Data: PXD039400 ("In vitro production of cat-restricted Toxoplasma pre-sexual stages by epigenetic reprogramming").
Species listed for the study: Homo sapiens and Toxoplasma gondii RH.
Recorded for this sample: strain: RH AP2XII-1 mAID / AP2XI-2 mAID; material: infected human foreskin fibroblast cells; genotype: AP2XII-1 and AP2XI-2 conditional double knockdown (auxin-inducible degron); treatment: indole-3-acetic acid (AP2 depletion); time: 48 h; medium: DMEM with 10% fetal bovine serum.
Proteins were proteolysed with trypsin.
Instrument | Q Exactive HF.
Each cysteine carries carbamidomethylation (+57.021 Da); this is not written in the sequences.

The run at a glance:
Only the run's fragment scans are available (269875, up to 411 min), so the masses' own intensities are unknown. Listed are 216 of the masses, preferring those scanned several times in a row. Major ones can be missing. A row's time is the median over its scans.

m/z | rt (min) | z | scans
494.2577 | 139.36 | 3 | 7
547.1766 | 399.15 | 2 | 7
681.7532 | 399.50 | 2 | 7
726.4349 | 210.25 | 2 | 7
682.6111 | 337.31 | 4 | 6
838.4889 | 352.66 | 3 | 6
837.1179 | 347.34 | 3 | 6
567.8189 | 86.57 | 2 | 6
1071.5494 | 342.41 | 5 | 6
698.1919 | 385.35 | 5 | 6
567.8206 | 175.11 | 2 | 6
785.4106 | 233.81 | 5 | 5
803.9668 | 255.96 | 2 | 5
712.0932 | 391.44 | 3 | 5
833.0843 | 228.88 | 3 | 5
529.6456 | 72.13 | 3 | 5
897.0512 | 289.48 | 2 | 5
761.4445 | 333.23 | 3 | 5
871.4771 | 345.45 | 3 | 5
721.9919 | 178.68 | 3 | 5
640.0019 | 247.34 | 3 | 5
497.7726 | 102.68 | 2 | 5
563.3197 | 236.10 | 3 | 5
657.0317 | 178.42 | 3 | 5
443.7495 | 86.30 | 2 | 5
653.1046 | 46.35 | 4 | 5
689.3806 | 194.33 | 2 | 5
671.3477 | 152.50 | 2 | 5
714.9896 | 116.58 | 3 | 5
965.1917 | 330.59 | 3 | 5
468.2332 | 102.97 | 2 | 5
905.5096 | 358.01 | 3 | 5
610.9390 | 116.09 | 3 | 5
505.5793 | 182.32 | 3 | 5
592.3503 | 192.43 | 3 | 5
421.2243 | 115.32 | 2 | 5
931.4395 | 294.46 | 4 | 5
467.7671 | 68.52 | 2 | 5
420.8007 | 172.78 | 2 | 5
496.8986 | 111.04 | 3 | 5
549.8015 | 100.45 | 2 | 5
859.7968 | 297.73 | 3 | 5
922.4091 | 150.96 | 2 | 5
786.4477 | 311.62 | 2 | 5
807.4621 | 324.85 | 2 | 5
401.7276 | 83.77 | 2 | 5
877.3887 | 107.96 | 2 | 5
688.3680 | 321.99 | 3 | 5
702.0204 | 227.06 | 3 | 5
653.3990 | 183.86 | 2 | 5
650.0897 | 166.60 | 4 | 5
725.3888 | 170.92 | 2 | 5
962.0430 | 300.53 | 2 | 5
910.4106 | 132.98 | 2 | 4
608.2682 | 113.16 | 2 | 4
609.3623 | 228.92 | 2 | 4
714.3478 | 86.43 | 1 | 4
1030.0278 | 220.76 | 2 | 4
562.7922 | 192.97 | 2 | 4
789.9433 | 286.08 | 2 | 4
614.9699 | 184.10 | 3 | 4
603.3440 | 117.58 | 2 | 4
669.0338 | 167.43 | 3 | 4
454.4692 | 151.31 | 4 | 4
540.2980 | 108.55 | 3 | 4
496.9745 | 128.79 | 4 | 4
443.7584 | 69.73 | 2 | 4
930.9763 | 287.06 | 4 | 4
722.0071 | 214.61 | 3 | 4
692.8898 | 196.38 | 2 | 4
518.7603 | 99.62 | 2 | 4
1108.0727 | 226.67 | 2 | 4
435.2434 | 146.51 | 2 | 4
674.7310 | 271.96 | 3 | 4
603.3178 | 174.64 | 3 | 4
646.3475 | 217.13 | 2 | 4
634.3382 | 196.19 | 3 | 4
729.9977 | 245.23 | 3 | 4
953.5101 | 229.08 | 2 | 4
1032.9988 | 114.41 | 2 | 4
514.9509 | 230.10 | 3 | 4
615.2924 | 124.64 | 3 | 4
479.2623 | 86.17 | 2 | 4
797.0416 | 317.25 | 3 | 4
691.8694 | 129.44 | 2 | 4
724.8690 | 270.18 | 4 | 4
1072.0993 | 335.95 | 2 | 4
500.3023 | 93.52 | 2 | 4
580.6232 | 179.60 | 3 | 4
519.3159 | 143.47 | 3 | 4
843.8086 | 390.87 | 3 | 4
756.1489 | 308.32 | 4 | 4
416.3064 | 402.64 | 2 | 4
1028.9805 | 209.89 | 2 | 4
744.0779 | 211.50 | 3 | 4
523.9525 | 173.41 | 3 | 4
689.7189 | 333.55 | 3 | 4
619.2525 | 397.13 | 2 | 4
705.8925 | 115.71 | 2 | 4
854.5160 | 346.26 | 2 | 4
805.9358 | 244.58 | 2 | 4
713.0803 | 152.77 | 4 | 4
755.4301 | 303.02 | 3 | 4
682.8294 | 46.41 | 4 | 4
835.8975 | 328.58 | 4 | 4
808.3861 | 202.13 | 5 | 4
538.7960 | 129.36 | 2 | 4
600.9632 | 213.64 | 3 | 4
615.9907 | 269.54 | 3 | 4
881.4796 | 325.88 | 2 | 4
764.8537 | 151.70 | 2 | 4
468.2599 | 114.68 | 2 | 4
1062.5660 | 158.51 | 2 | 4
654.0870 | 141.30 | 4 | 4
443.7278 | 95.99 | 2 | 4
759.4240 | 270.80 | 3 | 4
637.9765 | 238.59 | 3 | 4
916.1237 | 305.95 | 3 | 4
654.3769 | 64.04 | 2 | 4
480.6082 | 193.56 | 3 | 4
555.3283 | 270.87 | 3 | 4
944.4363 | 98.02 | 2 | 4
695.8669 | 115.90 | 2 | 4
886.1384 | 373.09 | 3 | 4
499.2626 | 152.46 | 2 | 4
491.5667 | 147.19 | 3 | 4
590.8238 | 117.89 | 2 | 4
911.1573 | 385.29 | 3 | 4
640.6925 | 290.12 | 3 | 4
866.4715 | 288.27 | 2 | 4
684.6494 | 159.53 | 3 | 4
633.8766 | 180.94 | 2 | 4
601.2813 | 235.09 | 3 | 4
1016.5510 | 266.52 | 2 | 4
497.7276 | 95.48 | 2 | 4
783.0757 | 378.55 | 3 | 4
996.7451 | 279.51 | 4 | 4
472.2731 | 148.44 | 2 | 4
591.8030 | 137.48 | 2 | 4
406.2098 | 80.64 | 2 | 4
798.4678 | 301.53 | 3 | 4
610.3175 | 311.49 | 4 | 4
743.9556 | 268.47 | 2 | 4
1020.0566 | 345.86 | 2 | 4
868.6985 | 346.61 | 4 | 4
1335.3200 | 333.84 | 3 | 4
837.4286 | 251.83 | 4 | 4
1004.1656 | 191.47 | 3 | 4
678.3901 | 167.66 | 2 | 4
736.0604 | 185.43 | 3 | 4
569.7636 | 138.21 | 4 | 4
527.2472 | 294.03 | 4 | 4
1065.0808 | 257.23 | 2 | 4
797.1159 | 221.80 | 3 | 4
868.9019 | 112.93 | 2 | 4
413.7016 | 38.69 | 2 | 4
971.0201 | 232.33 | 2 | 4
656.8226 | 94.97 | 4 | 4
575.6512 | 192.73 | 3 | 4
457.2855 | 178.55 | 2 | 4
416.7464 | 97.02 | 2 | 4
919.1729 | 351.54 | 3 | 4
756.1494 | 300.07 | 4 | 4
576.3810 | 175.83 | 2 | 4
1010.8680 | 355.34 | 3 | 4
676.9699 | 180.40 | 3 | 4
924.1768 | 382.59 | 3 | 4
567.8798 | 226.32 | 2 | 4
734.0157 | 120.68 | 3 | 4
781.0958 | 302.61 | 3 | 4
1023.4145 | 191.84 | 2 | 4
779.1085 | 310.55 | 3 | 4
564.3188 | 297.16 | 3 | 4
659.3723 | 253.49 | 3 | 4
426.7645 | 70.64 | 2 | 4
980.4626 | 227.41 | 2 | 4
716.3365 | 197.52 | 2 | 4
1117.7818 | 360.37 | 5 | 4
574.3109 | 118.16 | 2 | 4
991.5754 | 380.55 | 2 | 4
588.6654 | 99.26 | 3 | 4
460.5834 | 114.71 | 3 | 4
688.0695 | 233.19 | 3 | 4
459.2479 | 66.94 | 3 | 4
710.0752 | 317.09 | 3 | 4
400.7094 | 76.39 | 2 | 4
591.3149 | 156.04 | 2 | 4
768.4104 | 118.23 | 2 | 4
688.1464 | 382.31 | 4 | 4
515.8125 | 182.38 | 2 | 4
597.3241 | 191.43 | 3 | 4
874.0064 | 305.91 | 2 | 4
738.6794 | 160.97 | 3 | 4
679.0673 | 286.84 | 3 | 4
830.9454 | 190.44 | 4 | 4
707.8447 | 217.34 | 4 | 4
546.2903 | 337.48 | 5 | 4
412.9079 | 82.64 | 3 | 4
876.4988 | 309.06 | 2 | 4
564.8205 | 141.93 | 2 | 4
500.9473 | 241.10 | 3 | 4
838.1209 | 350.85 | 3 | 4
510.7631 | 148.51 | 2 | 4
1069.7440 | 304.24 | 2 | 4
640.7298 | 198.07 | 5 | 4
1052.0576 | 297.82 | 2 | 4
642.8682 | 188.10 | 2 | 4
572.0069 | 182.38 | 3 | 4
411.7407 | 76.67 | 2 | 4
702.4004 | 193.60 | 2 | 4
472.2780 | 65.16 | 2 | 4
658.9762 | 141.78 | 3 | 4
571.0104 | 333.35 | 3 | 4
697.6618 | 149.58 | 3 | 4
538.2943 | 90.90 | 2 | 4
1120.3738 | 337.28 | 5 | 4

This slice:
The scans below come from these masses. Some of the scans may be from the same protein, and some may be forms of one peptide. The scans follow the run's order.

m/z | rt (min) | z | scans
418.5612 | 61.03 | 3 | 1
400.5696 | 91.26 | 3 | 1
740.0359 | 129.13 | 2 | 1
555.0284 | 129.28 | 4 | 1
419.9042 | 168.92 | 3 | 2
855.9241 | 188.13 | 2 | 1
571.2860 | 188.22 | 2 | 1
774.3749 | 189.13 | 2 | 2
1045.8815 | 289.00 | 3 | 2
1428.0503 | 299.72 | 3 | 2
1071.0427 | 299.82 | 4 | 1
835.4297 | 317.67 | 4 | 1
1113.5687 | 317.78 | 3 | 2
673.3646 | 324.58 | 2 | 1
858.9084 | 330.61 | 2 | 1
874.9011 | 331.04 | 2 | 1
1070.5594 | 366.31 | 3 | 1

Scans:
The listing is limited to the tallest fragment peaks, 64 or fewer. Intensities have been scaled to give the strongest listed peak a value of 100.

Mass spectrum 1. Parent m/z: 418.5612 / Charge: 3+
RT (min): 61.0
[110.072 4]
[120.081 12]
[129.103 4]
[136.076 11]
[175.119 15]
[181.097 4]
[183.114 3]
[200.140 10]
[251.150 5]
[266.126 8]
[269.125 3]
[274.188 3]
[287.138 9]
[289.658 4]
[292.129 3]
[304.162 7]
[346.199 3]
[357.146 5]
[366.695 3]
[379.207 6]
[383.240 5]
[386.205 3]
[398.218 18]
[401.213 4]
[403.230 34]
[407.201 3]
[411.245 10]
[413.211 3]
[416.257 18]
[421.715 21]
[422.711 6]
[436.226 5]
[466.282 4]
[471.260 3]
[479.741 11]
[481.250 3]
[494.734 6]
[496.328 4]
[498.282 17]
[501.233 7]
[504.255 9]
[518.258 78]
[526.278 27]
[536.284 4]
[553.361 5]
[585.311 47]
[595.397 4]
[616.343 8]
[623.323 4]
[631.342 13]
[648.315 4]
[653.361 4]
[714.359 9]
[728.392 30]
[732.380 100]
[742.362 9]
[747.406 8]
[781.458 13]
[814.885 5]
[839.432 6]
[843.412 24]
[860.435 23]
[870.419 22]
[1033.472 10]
Fragment assignments:
175.119 → y1 +R
304.162 → y2 +E
403.230 → y3 +V
518.258 → y4 +D
631.342 → y5 +L
728.392 → y6 +P
398.218 → b3 +FLH
526.278 → b4 +Q
287.138 → y2-NH3
386.205 → y3-NH3
501.233 → y4-NH3
839.432 → y7-NH3
498.282 → a4
379.207 → internal LHQ
110.072 → immonium H
120.081 → immonium F
Candidate sequences: {"FLHQPLDVER": 0.99}
Protein: EH protein, putative (BN1205_024350, A0A0F7UXU4, Toxoplasma gondii)

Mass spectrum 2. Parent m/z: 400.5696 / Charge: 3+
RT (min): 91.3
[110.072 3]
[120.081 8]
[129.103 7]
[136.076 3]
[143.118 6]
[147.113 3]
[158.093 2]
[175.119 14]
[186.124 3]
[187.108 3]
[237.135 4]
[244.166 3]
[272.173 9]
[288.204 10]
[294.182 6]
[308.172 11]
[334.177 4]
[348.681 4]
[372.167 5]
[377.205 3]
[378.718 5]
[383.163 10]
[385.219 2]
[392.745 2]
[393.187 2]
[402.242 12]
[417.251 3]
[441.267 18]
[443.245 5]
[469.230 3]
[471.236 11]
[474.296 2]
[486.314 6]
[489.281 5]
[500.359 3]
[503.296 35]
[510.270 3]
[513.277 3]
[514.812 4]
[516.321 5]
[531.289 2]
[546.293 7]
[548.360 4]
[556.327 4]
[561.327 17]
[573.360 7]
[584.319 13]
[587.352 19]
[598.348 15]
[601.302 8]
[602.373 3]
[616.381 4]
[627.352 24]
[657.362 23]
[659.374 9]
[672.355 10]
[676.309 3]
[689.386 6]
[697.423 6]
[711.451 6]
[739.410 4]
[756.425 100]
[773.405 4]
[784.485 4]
Fragment assignments:
175.119 → y1 +R
288.204 → y2 +L
402.242 → y3 +N
503.296 → y4 +T
616.381 → y5 +L
237.135 → b2 +VH
308.172 → b3 +A
471.236 → b4 +Y
584.319 → b5 +L
158.093 → y1-NH3
385.219 → y3-NH3
711.451 → y6-H2O
556.327 → a5
372.167 → internal HAY
110.072 → immonium H
136.076 → immonium Y
Candidate sequences: {"VHAYLLTNLR": 0.99}
Protein: EH protein, putative (BN1205_024350, A0A0F7UXU4, Toxoplasma gondii)

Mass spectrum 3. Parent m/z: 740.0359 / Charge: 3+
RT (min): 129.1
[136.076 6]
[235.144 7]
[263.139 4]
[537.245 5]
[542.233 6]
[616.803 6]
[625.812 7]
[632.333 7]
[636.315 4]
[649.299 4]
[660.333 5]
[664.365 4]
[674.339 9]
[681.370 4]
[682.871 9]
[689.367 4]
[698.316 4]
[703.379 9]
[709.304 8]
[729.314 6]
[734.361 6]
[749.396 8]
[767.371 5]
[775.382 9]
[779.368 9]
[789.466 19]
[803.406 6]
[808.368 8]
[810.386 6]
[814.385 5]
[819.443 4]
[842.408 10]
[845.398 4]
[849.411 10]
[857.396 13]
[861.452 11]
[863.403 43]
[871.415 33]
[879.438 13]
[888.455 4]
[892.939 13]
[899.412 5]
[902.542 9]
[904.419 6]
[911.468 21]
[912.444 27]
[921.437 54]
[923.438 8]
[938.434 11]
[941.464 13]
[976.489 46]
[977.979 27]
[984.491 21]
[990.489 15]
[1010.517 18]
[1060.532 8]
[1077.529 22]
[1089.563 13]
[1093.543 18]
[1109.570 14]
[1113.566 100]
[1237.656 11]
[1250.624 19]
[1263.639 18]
Fragment assignments:
1113.566 → y9
1250.624 → y10 +H
625.812 → y10(2+)
849.411 → y13(2+) +FWN
921.437 → y15(2+) +GS
977.979 → y16(2+) +I
263.139 → b2 +VY
767.371 → y12-NH3(2+)
235.144 → a2
136.076 → immonium Y
Candidate sequences: {"VYIGSFWNHPLQNDENRK selected as M+1": 0.90}
Protein: EH protein, putative (BN1205_024350, A0A0F7UXU4, Toxoplasma gondii)

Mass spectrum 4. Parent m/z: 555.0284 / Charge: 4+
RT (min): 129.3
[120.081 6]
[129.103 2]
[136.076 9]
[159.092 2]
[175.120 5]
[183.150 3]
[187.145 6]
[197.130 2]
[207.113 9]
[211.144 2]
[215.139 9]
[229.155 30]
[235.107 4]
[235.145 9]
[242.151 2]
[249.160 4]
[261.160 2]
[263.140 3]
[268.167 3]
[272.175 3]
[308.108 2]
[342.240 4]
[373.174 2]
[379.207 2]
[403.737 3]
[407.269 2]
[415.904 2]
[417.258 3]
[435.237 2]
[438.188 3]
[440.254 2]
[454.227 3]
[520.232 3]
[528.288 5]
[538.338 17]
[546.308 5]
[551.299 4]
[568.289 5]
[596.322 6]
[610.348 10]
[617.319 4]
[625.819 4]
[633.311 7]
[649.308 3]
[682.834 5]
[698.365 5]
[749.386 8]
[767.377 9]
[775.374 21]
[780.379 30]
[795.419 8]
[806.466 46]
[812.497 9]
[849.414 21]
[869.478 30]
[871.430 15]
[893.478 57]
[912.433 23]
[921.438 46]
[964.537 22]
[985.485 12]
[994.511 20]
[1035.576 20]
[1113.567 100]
Fragment assignments:
417.258 → y3 +NRK
546.308 → y4 +E
775.374 → y6 +ND
1113.567 → y9 +PLQ
625.819 → y10(2+) +H
682.834 → y11(2+) +N
849.414 → y13(2+) +FW
921.438 → y15(2+) +GS
263.140 → b2 +VY
129.103 → y1-H2O
528.288 → y4-H2O
767.377 → y12-NH3(2+)
912.433 → y15-H2O(2+)
235.145 → a2
438.188 → internal WNH
120.081 → immonium F
136.076 → immonium Y
159.092 → immonium W
Candidate sequences: {"VYIGSFWNHPLQNDENRK": 0.99}
Protein: EH protein, putative (BN1205_024350, A0A0F7UXU4, Toxoplasma gondii)

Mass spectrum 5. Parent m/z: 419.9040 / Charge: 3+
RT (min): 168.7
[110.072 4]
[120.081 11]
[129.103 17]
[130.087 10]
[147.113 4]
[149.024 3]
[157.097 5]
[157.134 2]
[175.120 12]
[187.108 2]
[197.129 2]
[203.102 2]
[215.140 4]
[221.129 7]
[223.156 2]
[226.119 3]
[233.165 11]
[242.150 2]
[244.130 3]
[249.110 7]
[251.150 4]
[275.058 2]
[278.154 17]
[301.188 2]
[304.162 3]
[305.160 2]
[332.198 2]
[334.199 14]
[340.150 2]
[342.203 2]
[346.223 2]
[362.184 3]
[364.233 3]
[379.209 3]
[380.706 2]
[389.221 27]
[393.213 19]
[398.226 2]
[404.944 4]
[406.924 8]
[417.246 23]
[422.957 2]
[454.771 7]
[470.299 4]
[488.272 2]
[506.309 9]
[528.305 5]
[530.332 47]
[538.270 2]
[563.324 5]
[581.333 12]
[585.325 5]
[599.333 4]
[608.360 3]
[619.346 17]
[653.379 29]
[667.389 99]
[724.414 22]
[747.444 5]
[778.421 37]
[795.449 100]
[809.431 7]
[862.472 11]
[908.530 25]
Fragment assignments:
175.120 → y1 +R
304.162 → y2 +E
417.246 → y3 +L
530.332 → y4 +L
667.389 → y5 +H
334.199 → y5(2+)
795.449 → y6 +Q
398.226 → y6(2+)
908.530 → y7 +I
454.771 → y7(2+)
528.305 → y8(2+) +F
203.102 → b2 +TT
778.421 → y6-NH3
389.221 → y6-H2O(2+)
223.156 → internal HL-CO
242.150 → internal IQ
251.150 → internal HL
364.233 → internal HLL
379.209 → internal IQH
110.072 → immonium H
120.081 → immonium F
Candidate sequences: {"TTFIQHLLER": 0.99}
Protein: EH protein, putative (BN1205_024350, A0A0F7UXU4, Toxoplasma gondii)

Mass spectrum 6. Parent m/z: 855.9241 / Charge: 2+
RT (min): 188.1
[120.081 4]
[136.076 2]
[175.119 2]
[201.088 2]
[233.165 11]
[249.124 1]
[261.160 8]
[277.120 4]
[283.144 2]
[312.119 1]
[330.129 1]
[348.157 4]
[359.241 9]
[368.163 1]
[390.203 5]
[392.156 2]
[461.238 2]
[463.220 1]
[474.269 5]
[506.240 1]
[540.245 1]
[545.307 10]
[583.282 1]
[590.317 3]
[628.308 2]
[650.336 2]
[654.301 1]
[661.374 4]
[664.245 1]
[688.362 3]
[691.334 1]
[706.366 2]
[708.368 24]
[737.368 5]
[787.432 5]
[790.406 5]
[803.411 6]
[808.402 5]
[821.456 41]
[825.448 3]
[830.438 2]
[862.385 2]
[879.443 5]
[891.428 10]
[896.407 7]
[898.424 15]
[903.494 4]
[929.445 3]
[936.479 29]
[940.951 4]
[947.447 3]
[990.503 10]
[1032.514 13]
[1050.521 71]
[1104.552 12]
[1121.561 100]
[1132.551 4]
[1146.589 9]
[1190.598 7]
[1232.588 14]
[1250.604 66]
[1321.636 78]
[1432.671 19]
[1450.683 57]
Fragment assignments:
175.119 → y1 +R
359.241 → y3 +IA
474.269 → y4 +D
545.307 → y5 +A
708.368 → y6 +Y
821.456 → y7 +L
936.479 → y8 +D
1050.521 → y9 +N
1121.561 → y10 +A
1250.604 → y11 +E
1321.636 → y12 +A
1450.683 → y13 +E
261.160 → b2 +LF
390.203 → b3 +E
461.238 → b4 +A
1032.514 → y9-H2O
1232.588 → y11-H2O
1432.671 → y13-H2O
233.165 → a2
201.088 → internal EA
249.124 → internal FE-CO
277.120 → internal FE
312.119 → internal EAE-H2O
330.129 → internal EAE
348.157 → internal FEA
463.220 → internal DLYA
120.081 → immonium F
136.076 → immonium Y
Candidate sequences: {"LFEAEANDLYADIAR": 0.99}
Protein: EH protein, putative (BN1205_024350, A0A0F7UXU4, Toxoplasma gondii)

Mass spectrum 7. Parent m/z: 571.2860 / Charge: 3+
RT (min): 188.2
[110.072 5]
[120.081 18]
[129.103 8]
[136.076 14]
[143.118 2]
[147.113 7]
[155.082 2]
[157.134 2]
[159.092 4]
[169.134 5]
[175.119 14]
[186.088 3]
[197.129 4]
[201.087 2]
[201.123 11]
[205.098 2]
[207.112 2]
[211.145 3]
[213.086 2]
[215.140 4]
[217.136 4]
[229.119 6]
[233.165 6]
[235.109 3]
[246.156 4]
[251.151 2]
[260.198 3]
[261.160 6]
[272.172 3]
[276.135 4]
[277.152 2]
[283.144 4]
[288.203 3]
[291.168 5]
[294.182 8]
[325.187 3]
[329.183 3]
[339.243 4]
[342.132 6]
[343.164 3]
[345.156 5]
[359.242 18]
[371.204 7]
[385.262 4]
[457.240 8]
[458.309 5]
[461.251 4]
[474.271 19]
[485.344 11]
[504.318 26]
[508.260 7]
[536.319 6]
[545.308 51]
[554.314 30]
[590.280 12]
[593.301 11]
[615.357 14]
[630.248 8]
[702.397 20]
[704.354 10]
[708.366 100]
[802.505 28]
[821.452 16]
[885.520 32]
Fragment assignments:
175.119 → y1 +R
246.156 → y2 +A
359.242 → y3 +I
474.271 → y4 +D
545.308 → y5 +A
708.366 → y6 +Y
821.452 → y7 +L
261.160 → b2 +LF
590.280 → b5 +EAE
457.240 → y4-NH3
233.165 → a2
186.088 → internal AN
201.087 → internal EA
201.123 → internal DL-CO
207.112 → internal YA-CO
229.119 → internal DL
235.109 → internal YA
343.164 → internal NDL
120.081 → immonium F
136.076 → immonium Y
Candidate sequences: {"LFEAEANDLYADIAR selected as M+1": 0.98}
Protein: EH protein, putative (BN1205_024350, A0A0F7UXU4, Toxoplasma gondii)

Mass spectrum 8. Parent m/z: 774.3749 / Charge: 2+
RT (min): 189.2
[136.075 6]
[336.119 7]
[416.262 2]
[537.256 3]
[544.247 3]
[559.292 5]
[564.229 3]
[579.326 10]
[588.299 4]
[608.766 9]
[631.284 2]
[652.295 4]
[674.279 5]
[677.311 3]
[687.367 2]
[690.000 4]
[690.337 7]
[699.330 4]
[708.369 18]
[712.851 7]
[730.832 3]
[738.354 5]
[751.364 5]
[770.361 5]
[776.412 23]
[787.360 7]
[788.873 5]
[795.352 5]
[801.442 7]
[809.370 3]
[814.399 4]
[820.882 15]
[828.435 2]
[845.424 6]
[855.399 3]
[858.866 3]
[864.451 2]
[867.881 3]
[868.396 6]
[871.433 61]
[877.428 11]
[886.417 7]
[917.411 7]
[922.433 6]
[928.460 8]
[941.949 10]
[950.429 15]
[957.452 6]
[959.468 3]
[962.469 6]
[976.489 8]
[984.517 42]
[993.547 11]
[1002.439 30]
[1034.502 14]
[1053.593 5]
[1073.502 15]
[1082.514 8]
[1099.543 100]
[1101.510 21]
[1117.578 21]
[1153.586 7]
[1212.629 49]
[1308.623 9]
Fragment assignments:
416.262 → y4
579.326 → y5 +Y
708.369 → y6 +E
871.433 → y7 +Y
984.517 → y8 +L
1099.543 → y9 +D
1212.629 → y10 +L
336.119 → b3 +DGY
564.229 → b5 +LD
677.311 → b6 +L
1082.514 → y9-NH3
136.075 → immonium Y
Candidate sequences: {"DGYLDLYEYGLAR": 0.99}
Protein: EH protein, putative (BN1205_024350, A0A0F7UXU4, Toxoplasma gondii)

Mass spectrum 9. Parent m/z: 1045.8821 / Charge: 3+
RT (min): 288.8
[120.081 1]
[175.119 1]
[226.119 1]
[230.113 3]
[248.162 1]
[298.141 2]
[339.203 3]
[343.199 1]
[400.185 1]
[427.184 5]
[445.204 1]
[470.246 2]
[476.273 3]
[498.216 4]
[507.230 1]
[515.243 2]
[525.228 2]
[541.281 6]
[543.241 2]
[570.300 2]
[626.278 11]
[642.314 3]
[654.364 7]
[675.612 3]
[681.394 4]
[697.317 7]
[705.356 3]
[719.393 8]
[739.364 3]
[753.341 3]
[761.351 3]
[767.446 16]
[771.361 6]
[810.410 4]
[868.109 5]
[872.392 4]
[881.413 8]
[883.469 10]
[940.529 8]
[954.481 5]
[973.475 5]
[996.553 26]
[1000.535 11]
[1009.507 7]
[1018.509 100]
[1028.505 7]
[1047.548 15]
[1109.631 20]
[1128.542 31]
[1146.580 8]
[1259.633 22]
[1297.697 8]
Fragment assignments:
248.162 → y2 +TK
476.273 → y4 +VE
719.393 → y7 +GSV
1018.509 → y10 +PSD
1146.580 → y11 +Q
1259.633 → y12 +L
230.113 → b2 +TQ
343.199 → b3 +I
681.394 → b6 +PQL
883.469 → b8 +MA
996.553 → b9 +L
1109.631 → b10 +I
1128.542 → y11-H2O
226.119 → internal PQ
298.141 → internal PAE
339.203 → internal QIP
400.185 → internal EAQA
427.184 → internal PAEE
470.246 → internal PQLM
498.216 → internal PAEEA
541.281 → internal PQLMA
543.241 → internal PSDGSV
626.278 → internal PAEEAQ
654.364 → internal PQLMAL
Candidate sequences: {"TQIPQLMALIPAEEAQAALQPSDGSVVETK": 0.90}
Protein: EH protein, putative (BN1205_024350, A0A0F7UXU4, Toxoplasma gondii)

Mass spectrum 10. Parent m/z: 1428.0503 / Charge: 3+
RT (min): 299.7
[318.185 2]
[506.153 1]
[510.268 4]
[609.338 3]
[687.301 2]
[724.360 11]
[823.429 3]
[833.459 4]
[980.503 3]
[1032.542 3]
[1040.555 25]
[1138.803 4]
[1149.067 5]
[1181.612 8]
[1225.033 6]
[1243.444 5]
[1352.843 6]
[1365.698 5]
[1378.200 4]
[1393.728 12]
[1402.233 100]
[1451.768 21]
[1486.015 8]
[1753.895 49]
Fragment assignments:
833.459 → y7
1181.612 → y10 +SNF
1753.895 → y15
1040.555 → y18(2+) +PTK
1402.233 → y26(2+)
1451.768 → y27(2+) +V
318.185 → b3 +FVA
1393.728 → y26-NH3(2+)
506.153 → internal M(ox)END
510.268 → internal PGNAAV
Candidate sequences: {"FVAVM(ox)ENDTEQVVPGNAAVVDPTKPFSQLSNFGNNFLLR selected as M+1": 0.45, "FVAVM(ox)EN(deam)DTEQVVPGNAAVVDPTKPFSQLSNFGNNFLLR": 0.10}
Either deamidation, or the instrument picked a heavier isotope.
Protein: EH protein, putative (BN1205_024350, A0A0F7UXU4, Toxoplasma gondii), if the peptide is right

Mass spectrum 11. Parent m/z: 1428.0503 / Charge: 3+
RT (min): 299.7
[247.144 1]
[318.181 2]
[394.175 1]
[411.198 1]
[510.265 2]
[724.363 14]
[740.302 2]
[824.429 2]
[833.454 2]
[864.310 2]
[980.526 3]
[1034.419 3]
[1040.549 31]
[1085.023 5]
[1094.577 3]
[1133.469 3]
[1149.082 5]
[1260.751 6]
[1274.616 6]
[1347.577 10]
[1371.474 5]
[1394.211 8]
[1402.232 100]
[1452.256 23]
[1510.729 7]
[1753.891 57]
Fragment assignments:
833.454 → y7
980.526 → y8 +F
1094.577 → y9 +N
1753.891 → y15
1040.549 → y18(2+) +PTK
1402.232 → y26(2+)
247.144 → b2 +FV
318.181 → b3 +A
411.198 → internal PGNAA
510.265 → internal PGNAAV
Candidate sequences: {"FVAVM(ox)ENDTEQVVPGNAAVVDPTKPFSQLSNFGNNFLLR selected as M+1": 0.45, "FVAVM(ox)EN(deam)DTEQVVPGNAAVVDPTKPFSQLSNFGNNFLLR": 0.10}
Either deamidation, or the instrument picked a heavier isotope.
Protein: EH protein, putative (BN1205_024350, A0A0F7UXU4, Toxoplasma gondii), if the peptide is right

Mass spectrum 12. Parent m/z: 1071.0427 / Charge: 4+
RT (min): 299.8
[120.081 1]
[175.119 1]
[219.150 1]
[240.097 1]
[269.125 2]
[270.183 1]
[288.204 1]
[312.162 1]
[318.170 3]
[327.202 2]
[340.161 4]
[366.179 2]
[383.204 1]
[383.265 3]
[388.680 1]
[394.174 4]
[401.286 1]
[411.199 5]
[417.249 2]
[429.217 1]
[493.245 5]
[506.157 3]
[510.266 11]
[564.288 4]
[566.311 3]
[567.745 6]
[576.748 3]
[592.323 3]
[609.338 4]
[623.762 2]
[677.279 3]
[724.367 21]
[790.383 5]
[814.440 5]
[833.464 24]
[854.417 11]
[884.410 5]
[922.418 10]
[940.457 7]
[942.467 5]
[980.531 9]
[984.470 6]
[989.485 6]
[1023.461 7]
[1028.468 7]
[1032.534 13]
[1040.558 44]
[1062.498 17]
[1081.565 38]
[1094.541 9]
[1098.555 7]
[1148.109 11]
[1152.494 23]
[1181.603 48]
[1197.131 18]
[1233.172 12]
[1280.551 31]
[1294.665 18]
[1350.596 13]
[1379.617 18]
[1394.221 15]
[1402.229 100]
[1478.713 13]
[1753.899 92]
Fragment assignments:
175.119 → y1 +R
288.204 → y2 +L
401.286 → y3 +L
833.464 → y7
980.531 → y8 +F
1181.603 → y10 +SN
1753.899 → y15
1040.558 → y18(2+) +PTK
1197.131 → y21(2+) +VVD
1402.229 → y26(2+)
417.249 → b4
564.288 → b5 +M(ox)
1023.461 → b9
1152.494 → b10 +E
1280.551 → b11 +Q
1379.617 → b12 +V
219.150 → a2
269.125 → internal PGN
270.183 → internal VAV
327.202 → internal QVV
340.161 → internal PGNA
411.199 → internal PGNAA
506.157 → internal M(ox)END
510.266 → internal PGNAAV
120.081 → immonium F
Candidate sequences: {"FVAVM(ox)ENDTEQVVPGNAAVVDPTKPFSQLSNFGNNFLLR": 0.90}
Protein: EH protein, putative (BN1205_024350, A0A0F7UXU4, Toxoplasma gondii)

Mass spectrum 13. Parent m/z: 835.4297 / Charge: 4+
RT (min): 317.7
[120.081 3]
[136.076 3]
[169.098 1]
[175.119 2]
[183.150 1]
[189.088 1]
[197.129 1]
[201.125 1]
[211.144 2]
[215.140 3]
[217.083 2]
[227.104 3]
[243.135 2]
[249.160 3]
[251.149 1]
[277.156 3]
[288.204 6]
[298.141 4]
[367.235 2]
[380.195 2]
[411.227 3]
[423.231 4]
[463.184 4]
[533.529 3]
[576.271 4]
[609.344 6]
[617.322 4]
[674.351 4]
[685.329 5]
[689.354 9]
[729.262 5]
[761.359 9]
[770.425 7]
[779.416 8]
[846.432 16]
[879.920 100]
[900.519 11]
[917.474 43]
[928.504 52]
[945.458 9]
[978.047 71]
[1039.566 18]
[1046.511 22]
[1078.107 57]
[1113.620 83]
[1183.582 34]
Fragment assignments:
175.119 → y1 +R
288.204 → y2 +L
674.351 → y6
846.432 → y8 +AT
917.474 → y9 +A
1046.511 → y10 +E
1183.582 → y11 +H
879.920 → y16(2+)
243.135 → b2 +LE
576.271 → b5 +GFE
689.354 → b6 +L
1039.566 → b10-H2O
215.140 → a2
169.098 → internal PA
183.150 → internal LP-CO
189.088 → internal TS
201.125 → internal SL
211.144 → internal LP
227.104 → internal PE
251.149 → internal LH
298.141 → internal PEA
380.195 → internal LHE
411.227 → internal ELPA
463.184 → internal EGFE
120.081 → immonium F
136.076 → immonium Y
Candidate sequences: {"LEGFELPASLPEALLPSYDLHEAATSSPDLR": 0.90}
Protein: EH protein, putative (BN1205_024350, A0A0F7UXU4, Toxoplasma gondii)

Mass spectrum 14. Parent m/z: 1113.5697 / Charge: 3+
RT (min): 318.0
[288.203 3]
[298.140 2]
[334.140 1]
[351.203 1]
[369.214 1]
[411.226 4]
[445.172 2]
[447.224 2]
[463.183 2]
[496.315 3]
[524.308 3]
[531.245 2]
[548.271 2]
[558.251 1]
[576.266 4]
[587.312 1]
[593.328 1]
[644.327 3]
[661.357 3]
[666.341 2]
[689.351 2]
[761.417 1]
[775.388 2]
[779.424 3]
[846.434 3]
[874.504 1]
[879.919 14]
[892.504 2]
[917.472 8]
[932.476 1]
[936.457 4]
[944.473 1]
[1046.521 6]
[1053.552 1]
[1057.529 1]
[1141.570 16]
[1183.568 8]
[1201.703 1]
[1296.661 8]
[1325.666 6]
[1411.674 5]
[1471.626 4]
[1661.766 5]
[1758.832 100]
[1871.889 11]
Same neutral mass as scan 13, at another charge and at about the same time. Recurring here: that scan's b5, b6, y2, y8, y9, y10, y11 and y16(2+).
Fragment assignments:
288.203 → y2 +LR
587.312 → y5 +SPD
775.388 → y7 +TS
846.434 → y8 +A
917.472 → y9 +A
1046.521 → y10 +E
1183.568 → y11 +H
1296.661 → y12 +L
1411.674 → y13 +D
1661.766 → y15 +SY
1758.832 → y16 +P
879.919 → y16(2+)
1871.889 → y17 +L
936.457 → y17(2+)
1141.570 → y21(2+)
1325.666 → y25(2+)
447.224 → b4
576.266 → b5 +E
689.351 → b6 +L
944.473 → b9 +PAS
558.251 → b5-H2O
548.271 → a5
661.357 → a6
298.140 → internal PEA
334.140 → internal EGF
369.214 → internal LPAS
411.226 → internal ELPA
463.183 → internal EGFE
524.308 → internal PEALL
Candidate sequences: {"LEGFELPASLPEALLPSYDLHEAATSSPDLR": 0.99}
Protein: EH protein, putative (BN1205_024350, A0A0F7UXU4, Toxoplasma gondii)

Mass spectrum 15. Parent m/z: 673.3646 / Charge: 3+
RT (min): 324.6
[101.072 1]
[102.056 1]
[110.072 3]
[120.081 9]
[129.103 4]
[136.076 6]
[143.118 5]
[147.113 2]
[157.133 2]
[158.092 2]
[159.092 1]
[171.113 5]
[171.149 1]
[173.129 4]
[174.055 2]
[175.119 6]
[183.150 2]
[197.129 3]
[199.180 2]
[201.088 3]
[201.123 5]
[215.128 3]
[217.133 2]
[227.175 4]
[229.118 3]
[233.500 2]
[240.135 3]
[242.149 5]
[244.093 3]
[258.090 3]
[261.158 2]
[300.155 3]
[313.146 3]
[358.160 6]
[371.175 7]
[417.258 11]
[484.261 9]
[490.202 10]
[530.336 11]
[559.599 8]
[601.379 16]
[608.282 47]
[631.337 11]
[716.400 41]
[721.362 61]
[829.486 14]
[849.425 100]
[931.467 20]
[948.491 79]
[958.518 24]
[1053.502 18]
Fragment assignments:
175.119 → y1 +R
417.258 → y4 +GGK
530.336 → y5 +L
601.379 → y6 +A
716.400 → y7 +D
829.486 → y8 +I
958.518 → y9 +E
201.123 → b2 +LS
158.092 → y1-NH3
173.129 → a2
242.149 → internal ALG
300.155 → internal IDA
358.160 → internal IDE
371.175 → internal PCI
484.261 → internal PCIL
102.056 → immonium E
120.081 → immonium F
Candidate sequences: {"LSPCILFIDEIDALGGKR selected as M+1": 0.90}
Protein: ATP-dependent metallopeptidase HflB subfamily protein (BN1205_007780, A0A125YZG4, Toxoplasma gondii)

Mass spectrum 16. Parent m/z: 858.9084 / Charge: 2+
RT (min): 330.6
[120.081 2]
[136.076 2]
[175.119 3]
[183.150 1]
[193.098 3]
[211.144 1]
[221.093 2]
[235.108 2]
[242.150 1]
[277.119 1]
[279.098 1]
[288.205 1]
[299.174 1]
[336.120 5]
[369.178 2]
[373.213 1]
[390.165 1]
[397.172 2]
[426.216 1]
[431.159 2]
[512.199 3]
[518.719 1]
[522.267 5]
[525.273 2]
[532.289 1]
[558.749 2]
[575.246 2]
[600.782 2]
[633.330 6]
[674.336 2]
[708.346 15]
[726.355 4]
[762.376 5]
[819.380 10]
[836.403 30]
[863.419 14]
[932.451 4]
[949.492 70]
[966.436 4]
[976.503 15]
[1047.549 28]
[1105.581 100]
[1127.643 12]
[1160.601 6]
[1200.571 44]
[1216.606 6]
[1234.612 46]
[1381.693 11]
Fragment assignments:
175.119 → y1 +R
522.267 → y4 +FAE
708.346 → y5 +W
836.403 → y6 +Q
949.492 → y7 +I
1105.581 → y9 +GV
1381.693 → y11 +FE
221.093 → b2 +GY
336.120 → b3 +D
819.380 → y6-NH3
1216.606 → y10-H2O
193.098 → a2
277.119 → internal FE
279.098 → internal YD
120.081 → immonium F
136.076 → immonium Y
Candidate sequences: {"GYDFEGVIQWFAER": 0.99}
Protein: EH protein, putative (BN1205_024350, A0A0F7UXU4, Toxoplasma gondii)
Another precursor seems to contribute: AAVETAECVNAAIILALTETGQTAR, 3+, precursor 858.45. Ions: b3 242.150, y5 532.289, y6 633.330, y7 762.376, y8 863.419, y9 976.503, y10 1047.549

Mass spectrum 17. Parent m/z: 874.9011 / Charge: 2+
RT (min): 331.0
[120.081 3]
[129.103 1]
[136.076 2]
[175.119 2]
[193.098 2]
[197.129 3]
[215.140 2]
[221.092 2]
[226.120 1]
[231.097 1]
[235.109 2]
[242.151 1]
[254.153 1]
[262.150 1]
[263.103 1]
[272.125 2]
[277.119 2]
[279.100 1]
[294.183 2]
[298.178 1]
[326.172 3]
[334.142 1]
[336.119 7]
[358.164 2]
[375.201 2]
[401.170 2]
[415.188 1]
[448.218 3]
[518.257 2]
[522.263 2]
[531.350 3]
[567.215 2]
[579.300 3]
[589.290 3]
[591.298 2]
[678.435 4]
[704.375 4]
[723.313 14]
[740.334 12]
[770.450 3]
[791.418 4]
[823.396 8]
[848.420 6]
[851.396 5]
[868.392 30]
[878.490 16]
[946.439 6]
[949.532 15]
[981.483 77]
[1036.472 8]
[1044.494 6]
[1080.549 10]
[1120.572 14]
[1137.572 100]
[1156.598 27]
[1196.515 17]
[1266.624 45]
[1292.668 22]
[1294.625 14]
Against scan 16, this peptide measures about 31.99 Da heavier. The peaks in common include scan 16's b2, b3, y1 and y4. Moved by the same mass: scan 16's y5 to 740.334, y6 to 868.392, y7 to 981.483, y9 to 1137.572.
Fragment assignments:
175.119 → y1 +R
375.201 → y3 +AE
522.263 → y4 +F
740.334 → y5 +W(diox)
868.392 → y6 +Q
981.483 → y7 +I
1080.549 → y8 +V
1137.572 → y9 +G
1266.624 → y10 +E
221.092 → b2 +GY
336.119 → b3 +D
723.313 → y5-NH3
193.098 → a2
235.109 → internal DF-CO
242.151 → internal IQ
263.103 → internal DF
277.119 → internal FE
279.100 → internal YD
334.142 → internal FEG
120.081 → immonium F
136.076 → immonium Y
Candidate sequences: {"GYDFEGVIQW(diox)FAER": 0.90}
Protein: EH protein, putative (BN1205_024350, A0A0F7UXU4, Toxoplasma gondii)

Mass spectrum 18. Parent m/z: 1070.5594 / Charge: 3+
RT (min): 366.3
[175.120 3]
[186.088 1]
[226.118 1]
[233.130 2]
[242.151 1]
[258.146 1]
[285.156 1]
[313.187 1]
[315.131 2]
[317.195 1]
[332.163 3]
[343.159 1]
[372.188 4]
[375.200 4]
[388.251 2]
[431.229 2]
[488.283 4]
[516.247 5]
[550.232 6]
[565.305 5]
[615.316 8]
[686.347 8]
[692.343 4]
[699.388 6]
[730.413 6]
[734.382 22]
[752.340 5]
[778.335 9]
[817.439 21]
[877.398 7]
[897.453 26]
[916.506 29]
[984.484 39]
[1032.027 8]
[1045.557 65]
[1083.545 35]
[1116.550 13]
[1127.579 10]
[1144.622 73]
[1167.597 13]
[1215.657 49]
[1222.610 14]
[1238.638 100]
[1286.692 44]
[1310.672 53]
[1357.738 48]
Fragment assignments:
175.120 → y1 +R
375.200 → y3 +AE
488.283 → y4 +L
730.413 → y6 +EL
817.439 → y7 +S
916.506 → y8 +V
1045.557 → y9 +E
1144.622 → y10 +V
1215.657 → y11 +A
1286.692 → y12 +A
1357.738 → y13 +A
186.088 → b2 +GQ
285.156 → b3 +V
372.188 → b4 +S
1167.597 → b13
1238.638 → b14 +A
1127.579 → y10-NH3
242.151 → internal AVA
313.187 → internal AVAA
332.163 → internal PYA
343.159 → internal TGPS
431.229 → internal PYAV
516.247 → internal PSPYA
615.316 → internal PSPYAV
Candidate sequences: {"GQVSPTTGPSAALAPSPYAVAAAVEVSELLAER": 0.99}
Protein: ATP-dependent metallopeptidase HflB subfamily protein (BN1205_007780, A0A125YZG4, Toxoplasma gondii)

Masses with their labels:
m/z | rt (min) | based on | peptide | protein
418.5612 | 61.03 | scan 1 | FLHQPLDVER | EH protein, putative (A0A0F7UXU4)
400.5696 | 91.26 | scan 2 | VHAYLLTNLR | EH protein, putative (A0A0F7UXU4)
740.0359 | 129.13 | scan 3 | VYIGSFWNHPLQNDENRK selected as M+1 | EH protein, putative (A0A0F7UXU4)
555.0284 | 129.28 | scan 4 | VYIGSFWNHPLQNDENRK | EH protein, putative (A0A0F7UXU4)
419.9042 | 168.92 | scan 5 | TTFIQHLLER | EH protein, putative (A0A0F7UXU4)
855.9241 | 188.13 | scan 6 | LFEAEANDLYADIAR | EH protein, putative (A0A0F7UXU4)
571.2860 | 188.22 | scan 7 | LFEAEANDLYADIAR selected as M+1 | EH protein, putative (A0A0F7UXU4)
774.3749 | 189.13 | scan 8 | DGYLDLYEYGLAR | EH protein, putative (A0A0F7UXU4)
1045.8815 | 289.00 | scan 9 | TQIPQLMALIPAEEAQAALQPSDGSVVETK | EH protein, putative (A0A0F7UXU4)
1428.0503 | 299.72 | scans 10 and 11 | FVAVM(ox)ENDTEQVVPGNAAVVDPTKPFSQLSNFGNNFLLR selected as M+1 (only a guess) | EH protein, putative (A0A0F7UXU4), if the peptide is right
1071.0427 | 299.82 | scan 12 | FVAVM(ox)ENDTEQVVPGNAAVVDPTKPFSQLSNFGNNFLLR | EH protein, putative (A0A0F7UXU4)
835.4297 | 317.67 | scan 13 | LEGFELPASLPEALLPSYDLHEAATSSPDLR | EH protein, putative (A0A0F7UXU4)
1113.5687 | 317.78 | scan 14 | LEGFELPASLPEALLPSYDLHEAATSSPDLR | EH protein, putative (A0A0F7UXU4)
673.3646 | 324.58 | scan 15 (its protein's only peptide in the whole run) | LSPCILFIDEIDALGGKR selected as M+1 | ATP-dependent metallopeptidase HflB subfamily protein (A0A125YZG4) (rests on one peptide)
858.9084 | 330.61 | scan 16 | GYDFEGVIQWFAER | EH protein, putative (A0A0F7UXU4)
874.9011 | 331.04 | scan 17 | GYDFEGVIQW(diox)FAER | EH protein, putative (A0A0F7UXU4)
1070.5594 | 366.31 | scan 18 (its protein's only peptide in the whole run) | GQVSPTTGPSAALAPSPYAVAAAVEVSELLAER | ATP-dependent metallopeptidase HflB subfamily protein (A0A125YZG4) (rests on one peptide)

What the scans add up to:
- Scans 1, 2, 3, 4, 5, 6, 7, 8, 9, 12, 13, 14, 16 and 17: 10 peptides of EH protein, putative (BN1205_024350, A0A0F7UXU4, Toxoplasma gondii). These scans cover residues 75-84, 100-138, 170-183, 254-286, 308-317, 389-418, 439-448, 495-507 and 514-544 of its 594 residues. Scans 10 and 11 may belong here too.
- Scans 15 and 18: 2 peptides of ATP-dependent metallopeptidase HflB subfamily protein (BN1205_007780, A0A125YZG4, Toxoplasma gondii). These scans cover residues 527-544 and 937-969 of its 1005 residues.